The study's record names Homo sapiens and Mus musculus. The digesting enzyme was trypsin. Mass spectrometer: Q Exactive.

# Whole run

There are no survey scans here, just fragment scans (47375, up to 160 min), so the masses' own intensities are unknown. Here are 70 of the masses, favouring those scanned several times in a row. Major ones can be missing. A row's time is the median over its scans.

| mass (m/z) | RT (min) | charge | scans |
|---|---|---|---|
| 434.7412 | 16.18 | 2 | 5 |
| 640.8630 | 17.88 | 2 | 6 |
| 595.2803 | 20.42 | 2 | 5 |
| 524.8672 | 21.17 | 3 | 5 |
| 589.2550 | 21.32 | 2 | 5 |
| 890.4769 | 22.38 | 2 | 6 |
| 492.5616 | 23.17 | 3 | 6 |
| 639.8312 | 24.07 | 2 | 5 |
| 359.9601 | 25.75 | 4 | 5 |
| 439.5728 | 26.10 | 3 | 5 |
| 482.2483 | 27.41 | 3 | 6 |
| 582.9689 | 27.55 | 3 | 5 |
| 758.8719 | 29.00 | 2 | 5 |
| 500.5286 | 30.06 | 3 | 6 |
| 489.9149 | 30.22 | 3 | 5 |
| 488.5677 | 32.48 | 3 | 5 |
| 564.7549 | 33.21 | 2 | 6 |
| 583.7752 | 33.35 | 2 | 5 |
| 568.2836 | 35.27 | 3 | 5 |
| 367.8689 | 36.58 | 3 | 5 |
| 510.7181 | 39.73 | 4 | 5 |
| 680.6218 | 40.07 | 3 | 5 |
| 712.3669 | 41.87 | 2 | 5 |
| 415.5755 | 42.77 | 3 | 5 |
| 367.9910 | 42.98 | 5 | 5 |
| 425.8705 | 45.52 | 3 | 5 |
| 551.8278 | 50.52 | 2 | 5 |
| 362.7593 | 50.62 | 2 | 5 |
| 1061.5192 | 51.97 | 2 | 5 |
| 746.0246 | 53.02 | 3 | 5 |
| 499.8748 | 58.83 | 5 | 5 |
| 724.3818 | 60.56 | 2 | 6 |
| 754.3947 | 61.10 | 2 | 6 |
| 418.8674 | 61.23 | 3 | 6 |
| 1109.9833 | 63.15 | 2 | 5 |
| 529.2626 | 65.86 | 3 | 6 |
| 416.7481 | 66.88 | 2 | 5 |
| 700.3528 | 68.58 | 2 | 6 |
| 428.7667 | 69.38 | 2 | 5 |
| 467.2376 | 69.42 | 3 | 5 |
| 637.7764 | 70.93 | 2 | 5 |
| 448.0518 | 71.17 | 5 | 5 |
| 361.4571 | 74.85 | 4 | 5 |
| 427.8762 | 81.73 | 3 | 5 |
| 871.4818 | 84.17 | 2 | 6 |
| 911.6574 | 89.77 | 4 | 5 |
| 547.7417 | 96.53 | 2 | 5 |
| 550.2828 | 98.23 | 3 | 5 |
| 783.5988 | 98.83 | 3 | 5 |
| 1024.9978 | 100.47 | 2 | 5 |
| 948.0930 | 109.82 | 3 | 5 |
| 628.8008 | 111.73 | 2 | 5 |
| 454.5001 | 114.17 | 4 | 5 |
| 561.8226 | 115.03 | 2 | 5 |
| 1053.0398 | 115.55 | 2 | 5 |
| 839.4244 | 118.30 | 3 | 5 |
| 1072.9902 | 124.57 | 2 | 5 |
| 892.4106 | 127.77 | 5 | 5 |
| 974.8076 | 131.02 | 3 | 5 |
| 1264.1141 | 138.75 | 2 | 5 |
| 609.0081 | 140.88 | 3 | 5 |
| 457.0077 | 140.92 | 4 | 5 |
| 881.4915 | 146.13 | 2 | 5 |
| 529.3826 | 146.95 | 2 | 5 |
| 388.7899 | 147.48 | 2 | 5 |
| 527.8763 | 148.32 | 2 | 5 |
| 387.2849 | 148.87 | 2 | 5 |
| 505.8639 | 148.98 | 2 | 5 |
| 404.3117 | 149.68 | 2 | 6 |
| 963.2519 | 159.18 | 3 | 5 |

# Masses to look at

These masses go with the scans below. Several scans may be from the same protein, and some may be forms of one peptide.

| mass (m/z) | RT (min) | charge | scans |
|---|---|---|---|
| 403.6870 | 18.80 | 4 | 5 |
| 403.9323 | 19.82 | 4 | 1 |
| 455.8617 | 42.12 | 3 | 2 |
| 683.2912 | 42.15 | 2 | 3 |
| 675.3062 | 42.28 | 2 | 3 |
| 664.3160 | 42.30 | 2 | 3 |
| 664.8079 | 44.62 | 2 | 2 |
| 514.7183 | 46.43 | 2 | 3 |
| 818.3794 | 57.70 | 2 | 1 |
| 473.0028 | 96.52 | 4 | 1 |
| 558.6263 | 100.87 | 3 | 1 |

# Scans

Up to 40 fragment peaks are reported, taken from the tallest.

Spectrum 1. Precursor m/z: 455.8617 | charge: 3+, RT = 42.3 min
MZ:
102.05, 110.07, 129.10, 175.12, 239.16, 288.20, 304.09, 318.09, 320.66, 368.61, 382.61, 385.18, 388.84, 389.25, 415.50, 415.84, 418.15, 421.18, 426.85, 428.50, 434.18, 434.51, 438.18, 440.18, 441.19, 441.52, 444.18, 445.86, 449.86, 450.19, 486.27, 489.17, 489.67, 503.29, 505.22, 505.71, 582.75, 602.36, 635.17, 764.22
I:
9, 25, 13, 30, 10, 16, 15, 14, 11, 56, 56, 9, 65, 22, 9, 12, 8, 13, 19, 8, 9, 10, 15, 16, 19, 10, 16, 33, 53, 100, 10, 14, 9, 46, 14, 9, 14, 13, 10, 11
Peak identities:
| m/z | ion |
|---|---|
| 175.12 | y1 +R |
| 288.20 | y2 +L |
| 389.25 | y3 +T |
| 503.29 | y4 +N |
| 602.36 | y5 +V |
| 582.75 | y9++ |
| 388.84 | y9+++ |
| 426.85 | y10+++ +N |
| 635.17 | b5 |
| 318.09 | b5++ |
| 764.22 | b6 +E |
| 382.61 | b6++ |
| 489.17 | b8++ +VN |
| 486.27 | y4-NH3 |
| 441.19 | y7-NH3++ |
| 505.22 | y8-H2O++ |
| 505.71 | y8-NH3++ |
| 449.86 | precursor-H2O+++ |
| 450.19 | precursor-NH3+++ |
| 102.05 | immonium E |
| 110.07 | immonium H |
Top candidate: SNHEEEVNTLR plus a calcium ion in place of two protons (+37.947 Da), site not determined 90%

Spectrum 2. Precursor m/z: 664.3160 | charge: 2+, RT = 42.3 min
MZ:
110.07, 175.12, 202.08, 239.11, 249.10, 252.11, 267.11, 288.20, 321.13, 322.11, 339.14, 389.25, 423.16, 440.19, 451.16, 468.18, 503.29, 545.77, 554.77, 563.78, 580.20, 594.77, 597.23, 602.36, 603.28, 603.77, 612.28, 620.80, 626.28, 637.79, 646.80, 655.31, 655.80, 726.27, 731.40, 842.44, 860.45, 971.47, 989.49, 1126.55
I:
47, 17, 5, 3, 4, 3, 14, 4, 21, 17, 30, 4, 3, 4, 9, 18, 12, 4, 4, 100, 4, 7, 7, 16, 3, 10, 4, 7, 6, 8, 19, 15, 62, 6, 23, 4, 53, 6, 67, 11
Relative to scan 1, this peptide measures about 37.95 Da lighter. The peaks in common include scan 1's y1, y2, y3, y4 and y5. Shifted by that mass, divided by the ion's charge: scan 1's b5 to 597.23, b6 to 726.27, y9++ to 563.78.
Peak identities:
| m/z | ion |
|---|---|
| 175.12 | y1 +R |
| 288.20 | y2 +L |
| 389.25 | y3 +T |
| 503.29 | y4 +N |
| 602.36 | y5 +V |
| 731.40 | y6 +E |
| 860.45 | y7 +E |
| 989.49 | y8 +E |
| 1126.55 | y9 +H |
| 563.78 | y9++ |
| 620.80 | y10++ +N |
| 202.08 | b2 +SN |
| 339.14 | b3 +H |
| 468.18 | b4 +E |
| 597.23 | b5 +E |
| 726.27 | b6 +E |
| 842.44 | y7-H2O |
| 971.47 | y8-H2O |
| 554.77 | y9-H2O++ |
| 612.28 | y10-NH3++ |
| 321.13 | b3-H2O |
| 322.11 | b3-NH3 |
| 451.16 | b4-NH3 |
| 580.20 | b5-NH3 |
| 440.19 | a4 |
| 655.31 | precursor-H2O++ |
| 655.80 | precursor-NH3++ |
| 239.11 | internal HE-CO |
| 249.10 | internal HE-H2O |
| 252.11 | internal NH |
| 267.11 | internal HE |
| 110.07 | immonium H |
Top candidate: SNHEEEVNTLR 99%

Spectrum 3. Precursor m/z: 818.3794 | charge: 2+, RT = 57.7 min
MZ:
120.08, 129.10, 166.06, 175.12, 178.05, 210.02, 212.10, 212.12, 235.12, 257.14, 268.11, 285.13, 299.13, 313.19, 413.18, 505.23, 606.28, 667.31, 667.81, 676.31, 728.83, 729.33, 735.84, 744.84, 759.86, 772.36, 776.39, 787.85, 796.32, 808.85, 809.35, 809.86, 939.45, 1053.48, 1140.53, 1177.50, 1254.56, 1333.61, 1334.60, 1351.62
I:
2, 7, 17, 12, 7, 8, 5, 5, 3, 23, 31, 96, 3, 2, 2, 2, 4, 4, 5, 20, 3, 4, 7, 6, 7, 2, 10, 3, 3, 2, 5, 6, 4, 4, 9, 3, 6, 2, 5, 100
Peak identities:
| m/z | ion |
|---|---|
| 175.12 | y1 +R |
| 505.23 | y5 |
| 606.28 | y6 +T |
| 776.39 | y8 +VA |
| 939.45 | y9 +Y |
| 1053.48 | y10 +N |
| 1140.53 | y11 +S |
| 1254.56 | y12 +N |
| 1351.62 | y13 +P |
| 676.31 | y13++ |
| 744.84 | y14++ +H |
| 285.13 | b2 +FH |
| 1333.61 | y13-H2O |
| 1334.60 | y13-NH3 |
| 667.31 | y13-H2O++ |
| 667.81 | y13-NH3++ |
| 735.84 | y14-H2O++ |
| 257.14 | a2 |
| 809.86 | precursor-NH3++ |
| 212.10 | internal PN |
| 235.12 | internal HP |
| 299.13 | internal PNS |
| 413.18 | internal PNSN |
| 120.08 | immonium F |
Top candidate: FHPNSNYVATGSADR 99%
Source protein: Transcription initiation factor TFIID subunit 5 (TAF5, Q15542, Homo sapiens)

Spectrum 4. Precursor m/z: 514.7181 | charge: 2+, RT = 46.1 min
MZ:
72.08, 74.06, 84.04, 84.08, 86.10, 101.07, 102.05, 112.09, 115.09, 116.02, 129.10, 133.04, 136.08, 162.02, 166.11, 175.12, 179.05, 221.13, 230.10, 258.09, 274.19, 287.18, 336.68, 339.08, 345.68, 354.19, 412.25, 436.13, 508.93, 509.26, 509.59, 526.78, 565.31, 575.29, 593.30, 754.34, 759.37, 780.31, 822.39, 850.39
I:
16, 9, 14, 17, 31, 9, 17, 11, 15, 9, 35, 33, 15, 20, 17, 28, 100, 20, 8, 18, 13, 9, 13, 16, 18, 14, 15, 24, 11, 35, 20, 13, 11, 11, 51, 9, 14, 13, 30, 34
Peak identities:
| m/z | ion |
|---|---|
| 179.05 | y1 +C(+57.02) |
| 339.08 | y2 +C(+57.02) |
| 436.13 | y3 +P |
| 780.31 | y6 +RTS |
| 593.30 | b5 |
| 345.68 | b6++ +P |
| 850.39 | b7 +C(+57.02) |
| 575.29 | b5-H2O |
| 336.68 | b6-H2O++ |
| 74.06 | a1 |
| 221.13 | a2 |
| 565.31 | a5 |
| 822.39 | a7 |
| 112.09 | immonium R-NH3 |
| 133.04 | immonium C(cam) |
Top candidate: TFRTSPC(+57.02)C(+57.02) 99%

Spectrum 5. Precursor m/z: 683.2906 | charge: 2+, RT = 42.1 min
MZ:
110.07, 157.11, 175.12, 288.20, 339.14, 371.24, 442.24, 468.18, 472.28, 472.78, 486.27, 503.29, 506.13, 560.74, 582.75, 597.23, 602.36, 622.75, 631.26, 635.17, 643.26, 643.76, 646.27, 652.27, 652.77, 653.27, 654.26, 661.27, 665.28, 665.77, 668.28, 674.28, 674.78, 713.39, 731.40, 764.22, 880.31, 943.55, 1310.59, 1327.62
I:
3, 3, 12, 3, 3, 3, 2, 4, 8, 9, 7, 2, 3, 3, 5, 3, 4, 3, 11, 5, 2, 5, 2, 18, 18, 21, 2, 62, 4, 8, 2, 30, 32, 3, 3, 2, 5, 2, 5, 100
Same neutral mass as scan 1, at another charge and at about the same time. Shared peaks include that scan's b5, b6, y1, y2, y4, y5 and y9++.
Peak identities:
| m/z | ion |
|---|---|
| 175.12 | y1 +R |
| 288.20 | y2 +L |
| 503.29 | y4 +NT |
| 602.36 | y5 +V |
| 731.40 | y6 +E |
| 582.75 | y9++ +HEE(+37.95) |
| 339.14 | b3 +SNH |
| 468.18 | b4 +E |
| 635.17 | b5 +E(+37.95) |
| 764.22 | b6 +E |
| 157.11 | y1-H2O |
| 371.24 | y3-H2O |
| 486.27 | y4-NH3 |
| 713.39 | y6-H2O |
| 631.26 | y10-NH3++ |
| 674.28 | precursor-H2O++ |
| 674.78 | precursor-NH3++ |
| 110.07 | immonium H |
Top candidate: SNHEEEVNTLR with a calcium ion in place of two protons (+37.947 Da) (unlocalised) 90%

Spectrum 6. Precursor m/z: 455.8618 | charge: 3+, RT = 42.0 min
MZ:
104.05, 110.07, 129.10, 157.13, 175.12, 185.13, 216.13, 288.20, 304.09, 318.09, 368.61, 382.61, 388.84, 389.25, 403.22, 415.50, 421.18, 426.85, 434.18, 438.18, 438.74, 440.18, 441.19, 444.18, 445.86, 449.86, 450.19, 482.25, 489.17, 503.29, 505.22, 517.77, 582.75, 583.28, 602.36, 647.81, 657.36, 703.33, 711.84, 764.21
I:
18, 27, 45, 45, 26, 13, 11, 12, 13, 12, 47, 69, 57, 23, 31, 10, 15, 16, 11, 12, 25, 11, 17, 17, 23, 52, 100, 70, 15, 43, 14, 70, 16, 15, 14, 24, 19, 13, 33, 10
The same precursor as scan 1 and at about the same time. The peaks in common include scan 1's y1, y2, y3, y4, y5, y9++, y9+++ and y10+++.
Peak identities:
| m/z | ion |
|---|---|
| 175.12 | y1 +R |
| 288.20 | y2 +L |
| 389.25 | y3 +T |
| 503.29 | y4 +N |
| 602.36 | y5 +V |
| 582.75 | y9++ |
| 388.84 | y9+++ |
| 426.85 | y10+++ +N |
| 318.09 | b5++ |
| 764.21 | b6 +E |
| 382.61 | b6++ |
| 489.17 | b8++ +VN |
| 441.19 | y7-NH3++ |
| 505.22 | y8-H2O++ |
| 449.86 | precursor-H2O+++ |
| 450.19 | precursor-NH3+++ |
| 110.07 | immonium H |
Top candidate: SNHEEEVNTLR with a calcium ion in place of two protons (+37.947 Da); the site is not settled 90%

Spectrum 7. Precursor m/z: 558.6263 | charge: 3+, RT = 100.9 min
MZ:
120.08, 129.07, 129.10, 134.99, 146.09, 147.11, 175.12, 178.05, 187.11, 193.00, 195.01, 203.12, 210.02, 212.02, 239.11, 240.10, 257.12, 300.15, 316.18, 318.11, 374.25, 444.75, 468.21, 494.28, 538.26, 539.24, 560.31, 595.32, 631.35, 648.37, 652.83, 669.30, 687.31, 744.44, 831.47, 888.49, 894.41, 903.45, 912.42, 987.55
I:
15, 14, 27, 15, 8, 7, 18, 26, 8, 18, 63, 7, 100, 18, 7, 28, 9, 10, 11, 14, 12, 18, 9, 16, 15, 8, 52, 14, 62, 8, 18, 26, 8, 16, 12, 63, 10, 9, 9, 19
Peak identities:
| m/z | ion |
|---|---|
| 175.12 | y1 +R |
| 374.25 | y3 +AK |
| 560.31 | y5 +GE |
| 631.35 | y6 +A |
| 316.18 | y6++ |
| 744.44 | y7 +L |
| 831.47 | y8 +S |
| 888.49 | y9 +G |
| 444.75 | y9++ |
| 987.55 | y10 +V |
| 494.28 | y10++ |
| 595.32 | y12++ +AM |
| 652.83 | y13++ +D |
| 257.12 | b2 +QQ |
| 687.31 | b6 |
| 239.11 | b2-H2O |
| 240.10 | b2-NH3 |
| 468.21 | b4-NH3 |
| 538.26 | b5-H2O |
| 539.24 | b5-NH3 |
| 669.30 | b6-H2O |
| 912.42 | b9-H2O |
| 129.07 | internal AG |
| 300.15 | internal IDA |
| 318.11 | internal DAM |
Top candidate: QQIDAMVGSLAGEAKR 99%
Source protein: Transcription initiation factor TFIID subunit 5 (TAF5, Q15542, Homo sapiens)

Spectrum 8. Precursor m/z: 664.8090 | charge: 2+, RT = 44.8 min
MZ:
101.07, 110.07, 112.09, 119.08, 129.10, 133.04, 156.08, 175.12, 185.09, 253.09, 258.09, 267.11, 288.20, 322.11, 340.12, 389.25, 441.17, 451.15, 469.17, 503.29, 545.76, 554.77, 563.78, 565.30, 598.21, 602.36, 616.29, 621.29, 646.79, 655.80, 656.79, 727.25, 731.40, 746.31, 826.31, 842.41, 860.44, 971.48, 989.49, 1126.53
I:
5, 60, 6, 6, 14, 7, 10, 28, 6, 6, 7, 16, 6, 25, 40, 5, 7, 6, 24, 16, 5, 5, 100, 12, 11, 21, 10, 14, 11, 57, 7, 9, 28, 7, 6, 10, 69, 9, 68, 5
Against scan 2, the neutral mass is about 0.99 Da heavier. Recurring here: scan 2's y2, y3, y4, y5, y6, y7, y8 and y9++. Moved by the same mass, divided by the ion's charge: that scan's b3 to 340.12, b4 to 469.17, b5 to 598.21, b6 to 727.25, y10++ to 621.29.
Peak identities:
| m/z | ion |
|---|---|
| 175.12 | y1 +R |
| 288.20 | y2 +L |
| 389.25 | y3 +T |
| 503.29 | y4 +N |
| 602.36 | y5 +V |
| 731.40 | y6 +E |
| 860.44 | y7 +E |
| 989.49 | y8 +E |
| 563.78 | y9++ +H |
| 621.29 | y10++ +N(+0.98) |
| 340.12 | b3 +SN(+0.98)H |
| 469.17 | b4 +E |
| 598.21 | b5 +E |
| 727.25 | b6 +E |
| 826.31 | b7 +V |
| 971.48 | y8-H2O |
| 554.77 | y9-H2O++ |
| 322.11 | b3-H2O |
| 451.15 | b4-H2O |
| 441.17 | a4 |
| 655.80 | precursor-H2O++ |
| 253.09 | internal N(+0.98)H |
| 267.11 | internal HE |
| 110.07 | immonium H |
| 112.09 | immonium R-NH3 |
Top candidate: SN(+0.98)HEEEVNTLR 99%

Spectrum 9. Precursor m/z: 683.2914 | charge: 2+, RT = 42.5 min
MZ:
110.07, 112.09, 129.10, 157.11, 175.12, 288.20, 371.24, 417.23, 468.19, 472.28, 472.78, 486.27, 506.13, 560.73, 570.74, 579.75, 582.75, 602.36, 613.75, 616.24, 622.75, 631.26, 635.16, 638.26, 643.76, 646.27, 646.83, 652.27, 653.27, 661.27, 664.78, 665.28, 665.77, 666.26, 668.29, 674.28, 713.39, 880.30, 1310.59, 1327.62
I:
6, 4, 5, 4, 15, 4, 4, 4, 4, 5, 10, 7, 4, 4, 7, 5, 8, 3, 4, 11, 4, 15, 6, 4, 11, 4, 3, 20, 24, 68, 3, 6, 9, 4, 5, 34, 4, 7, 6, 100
Same precursor as scan 5 and at about the same time. A modification may sit on another residue here, which would move the fragments between the two sites. The peaks in common include scan 5's b5, y1, y2, y5 and y9++.
Peak identities:
| m/z | ion |
|---|---|
| 175.12 | y1 +R |
| 288.20 | y2 +L |
| 602.36 | y5 +VNT |
| 582.75 | y9++ |
| 506.13 | b4 |
| 635.16 | b5 +E |
| 157.11 | y1-H2O |
| 371.24 | y3-H2O |
| 486.27 | y4-NH3 |
| 713.39 | y6-H2O |
| 631.26 | y10-NH3++ |
| 674.28 | precursor-H2O++ |
| 110.07 | immonium H |
| 112.09 | immonium R-NH3 |
Top candidate: SNHEEEVNTLR with a calcium ion in place of two protons (+37.947 Da) (unlocalised) 90%

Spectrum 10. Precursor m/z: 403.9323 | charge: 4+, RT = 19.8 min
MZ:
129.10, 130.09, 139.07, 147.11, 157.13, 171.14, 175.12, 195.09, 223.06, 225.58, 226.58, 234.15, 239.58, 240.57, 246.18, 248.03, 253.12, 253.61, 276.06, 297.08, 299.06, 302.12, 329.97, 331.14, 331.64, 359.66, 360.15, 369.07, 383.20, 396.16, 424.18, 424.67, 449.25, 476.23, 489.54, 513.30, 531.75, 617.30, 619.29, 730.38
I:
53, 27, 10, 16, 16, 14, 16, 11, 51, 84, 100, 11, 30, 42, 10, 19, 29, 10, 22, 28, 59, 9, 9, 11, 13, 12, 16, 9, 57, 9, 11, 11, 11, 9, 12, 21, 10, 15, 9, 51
Peak identities:
| m/z | ion |
|---|---|
| 147.11 | y1 +K |
| 234.15 | y2 +S |
| 383.20 | y6++ |
| 476.23 | y8++ +GE |
| 195.09 | b2 +HG |
| 396.16 | b4 +NS |
| 331.64 | b6++ +HQ(+0.98) |
| 360.15 | b7++ +G |
| 424.67 | b8++ +E |
| 489.54 | b13+++ |
| 129.10 | y1-H2O |
| 130.09 | y1-NH3 |
| 531.75 | y9-H2O++ |
Top candidate: HGNSHQ(+0.98)GEPRDYSK 50% or HGN(+0.98)SHQGEPRDYSK 40% or HGNSHQGEPRDYSK isolated at M+1 10%
Source protein: Keratin, type I cytoskeletal 10 (KRT10, P13645, Homo sapiens) (or a close relative), a common contaminant

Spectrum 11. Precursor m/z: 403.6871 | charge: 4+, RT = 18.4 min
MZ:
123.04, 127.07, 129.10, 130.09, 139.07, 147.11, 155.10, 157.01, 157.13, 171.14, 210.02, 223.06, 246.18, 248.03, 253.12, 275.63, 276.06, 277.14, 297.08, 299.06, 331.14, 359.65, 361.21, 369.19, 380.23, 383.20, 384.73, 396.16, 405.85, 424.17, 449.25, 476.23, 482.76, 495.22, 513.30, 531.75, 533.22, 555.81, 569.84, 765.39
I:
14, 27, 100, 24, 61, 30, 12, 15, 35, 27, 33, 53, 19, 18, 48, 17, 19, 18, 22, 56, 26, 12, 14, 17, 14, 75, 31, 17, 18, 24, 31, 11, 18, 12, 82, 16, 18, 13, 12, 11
Peak identities:
| m/z | ion |
|---|---|
| 147.11 | y1 +K |
| 765.39 | y6 |
| 383.20 | y6++ |
| 476.23 | y8++ +GE |
| 396.16 | b4 |
| 533.22 | b5 +H |
| 331.14 | b6++ +Q |
| 359.65 | b7++ +G |
| 424.17 | b8++ +E |
| 405.85 | b11+++ +PRD |
| 129.10 | y1-H2O |
| 130.09 | y1-NH3 |
| 531.75 | y9-NH3++ |
| 369.19 | internal PRD |
Top candidate: HGNSHQGEPRDYSK 99%
Source protein: Keratin, type I cytoskeletal 10 (KRT10, P13645, Homo sapiens) (or a close relative), a common contaminant

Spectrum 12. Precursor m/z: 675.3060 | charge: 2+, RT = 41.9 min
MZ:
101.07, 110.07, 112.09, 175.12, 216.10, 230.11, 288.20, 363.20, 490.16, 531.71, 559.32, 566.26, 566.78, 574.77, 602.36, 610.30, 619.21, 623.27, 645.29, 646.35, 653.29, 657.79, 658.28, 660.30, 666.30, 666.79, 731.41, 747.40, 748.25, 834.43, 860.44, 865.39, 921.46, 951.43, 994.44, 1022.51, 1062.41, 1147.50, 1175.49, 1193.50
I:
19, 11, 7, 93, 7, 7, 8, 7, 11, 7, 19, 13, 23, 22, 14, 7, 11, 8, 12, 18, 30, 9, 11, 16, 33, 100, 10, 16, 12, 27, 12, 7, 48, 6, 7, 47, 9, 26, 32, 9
Against scan 2, the neutral mass is about 21.98 Da heavier. Shared peaks include that scan's y1, y2, y5, y6 and y7. Moved by the same mass, divided by the ion's charge: scan 2's b4 to 490.16, b5 to 619.21, b6 to 748.25, y9++ to 574.77.
Peak identities:
| m/z | ion |
|---|---|
| 175.12 | y1 +R |
| 288.20 | y2 +L |
| 602.36 | y5 +VNT |
| 731.41 | y6 +E |
| 860.44 | y7 +E |
| 574.77 | y9++ +HE(+21.98) |
| 490.16 | b4 |
| 619.21 | b5 +E |
| 748.25 | b6 +E |
| 1062.41 | b9 +VNT |
| 531.71 | b9++ |
| 1175.49 | b10 +L |
| 994.44 | y8-NH3 |
| 566.26 | y9-NH3++ |
| 623.27 | y10-NH3++ |
| 1147.50 | a10 |
| 666.30 | precursor-H2O++ |
| 666.79 | precursor-NH3++ |
| 216.10 | internal NT |
| 110.07 | immonium H |
| 112.09 | immonium R-NH3 |
Top candidate: SNHEEEVNTLR, carrying a sodium ion in place of a proton (+21.982 Da) at an undetermined site 90%

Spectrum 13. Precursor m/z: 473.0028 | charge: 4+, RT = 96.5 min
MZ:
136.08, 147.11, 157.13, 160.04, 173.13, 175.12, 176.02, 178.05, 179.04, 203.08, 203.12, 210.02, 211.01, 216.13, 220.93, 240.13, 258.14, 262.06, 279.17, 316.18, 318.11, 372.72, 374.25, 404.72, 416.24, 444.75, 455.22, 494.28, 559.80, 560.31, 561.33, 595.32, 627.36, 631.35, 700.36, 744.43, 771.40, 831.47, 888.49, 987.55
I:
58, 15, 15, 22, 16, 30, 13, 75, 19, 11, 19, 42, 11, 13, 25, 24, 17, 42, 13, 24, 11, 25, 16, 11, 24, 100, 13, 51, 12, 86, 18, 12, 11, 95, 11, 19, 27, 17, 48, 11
Relative to scan 7, the neutral mass is about 215.13 Da heavier. Recurring here: that scan's y6++, y7, y8, y9, y9++, y10, y10++ and y12++.
Peak identities:
| m/z | ion |
|---|---|
| 175.12 | y1 +R |
| 374.25 | y3 +AK |
| 560.31 | y5 +GE |
| 631.35 | y6 +A |
| 316.18 | y6++ |
| 744.43 | y7 +L |
| 372.72 | y7++ |
| 831.47 | y8 +S |
| 416.24 | y8++ |
| 888.49 | y9 +G |
| 444.75 | y9++ |
| 987.55 | y10 +V |
| 494.28 | y10++ |
| 559.80 | y11++ +M |
| 595.32 | y12++ +A |
| 216.13 | b2 +SK |
| 700.36 | b6 |
| 771.40 | b7 +A |
| 455.22 | b4-NH3 |
| 203.08 | internal AM |
| 240.13 | internal GSL-H2O |
| 258.14 | internal GSL |
| 318.11 | internal DAM |
Top candidate: SKQQIDAMVGSLAGEAKR 99%
Source protein: Transcription initiation factor TFIID subunit 5 (TAF5, Q15542, Homo sapiens)

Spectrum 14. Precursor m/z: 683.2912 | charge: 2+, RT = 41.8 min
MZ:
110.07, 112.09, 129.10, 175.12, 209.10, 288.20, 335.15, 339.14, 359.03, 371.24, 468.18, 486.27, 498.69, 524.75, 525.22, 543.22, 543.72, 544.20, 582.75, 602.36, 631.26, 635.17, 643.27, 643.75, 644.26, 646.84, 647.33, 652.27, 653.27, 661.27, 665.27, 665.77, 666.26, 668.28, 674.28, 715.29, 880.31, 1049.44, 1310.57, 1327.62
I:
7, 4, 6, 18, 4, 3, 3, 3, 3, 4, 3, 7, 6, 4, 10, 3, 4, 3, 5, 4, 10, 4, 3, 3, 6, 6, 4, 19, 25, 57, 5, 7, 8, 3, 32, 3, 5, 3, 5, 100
The same precursor as scan 9. A modification may sit on another residue here, which would move the fragments between the two sites. Recurring here: scan 9's b5, y1, y2, y5 and y9++.
Peak identities:
| m/z | ion |
|---|---|
| 175.12 | y1 +R |
| 288.20 | y2 +L |
| 602.36 | y5 +VNT |
| 582.75 | y9++ |
| 339.14 | b3 +SNH |
| 468.18 | b4 +E |
| 635.17 | b5 +E(+37.95) |
| 371.24 | y3-H2O |
| 486.27 | y4-NH3 |
| 631.26 | y10-NH3++ |
| 674.28 | precursor-H2O++ |
| 110.07 | immonium H |
| 112.09 | immonium R-NH3 |
Top candidate: SNHEEEVNTLR + a calcium ion in place of two protons (+37.947 Da) (site open) 90%

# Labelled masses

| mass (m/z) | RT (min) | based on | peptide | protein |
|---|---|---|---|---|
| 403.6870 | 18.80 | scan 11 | HGNSHQGEPRDYSK | KRT10 of Homo sapiens (or a close relative), a contaminant |
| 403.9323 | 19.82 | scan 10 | HGNSHQ(+0.98)GEPRDYSK (modification uncertain) | KRT10 of Homo sapiens (or a close relative), a contaminant |
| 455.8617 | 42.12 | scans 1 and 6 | SNHEEEVNTLR with a calcium ion in place of two protons (+37.947 Da) (unlocalised) | - |
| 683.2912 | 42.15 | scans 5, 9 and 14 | SNHEEEVNTLR + a calcium ion in place of two protons (+37.947 Da) (site open) | - |
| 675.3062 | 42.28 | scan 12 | SNHEEEVNTLR + a sodium ion in place of a proton (+21.982 Da) (site open) | - |
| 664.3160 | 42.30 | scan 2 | SNHEEEVNTLR | - |
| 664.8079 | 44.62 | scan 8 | SN(+0.98)HEEEVNTLR | - |
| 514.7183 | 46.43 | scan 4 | TFRTSPC(+57.02)C(+57.02) | - |
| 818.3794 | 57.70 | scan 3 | FHPNSNYVATGSADR | TAF5 |
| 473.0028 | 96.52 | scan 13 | SKQQIDAMVGSLAGEAKR | TAF5 |
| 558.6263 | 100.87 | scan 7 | QQIDAMVGSLAGEAKR | TAF5 |

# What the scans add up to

- Scans 3, 7 and 13: 3 peptides of Transcription initiation factor TFIID subunit 5 (TAF5, Q15542, Homo sapiens). These scans cover residues 348-365 and 635-649 of its 800 residues.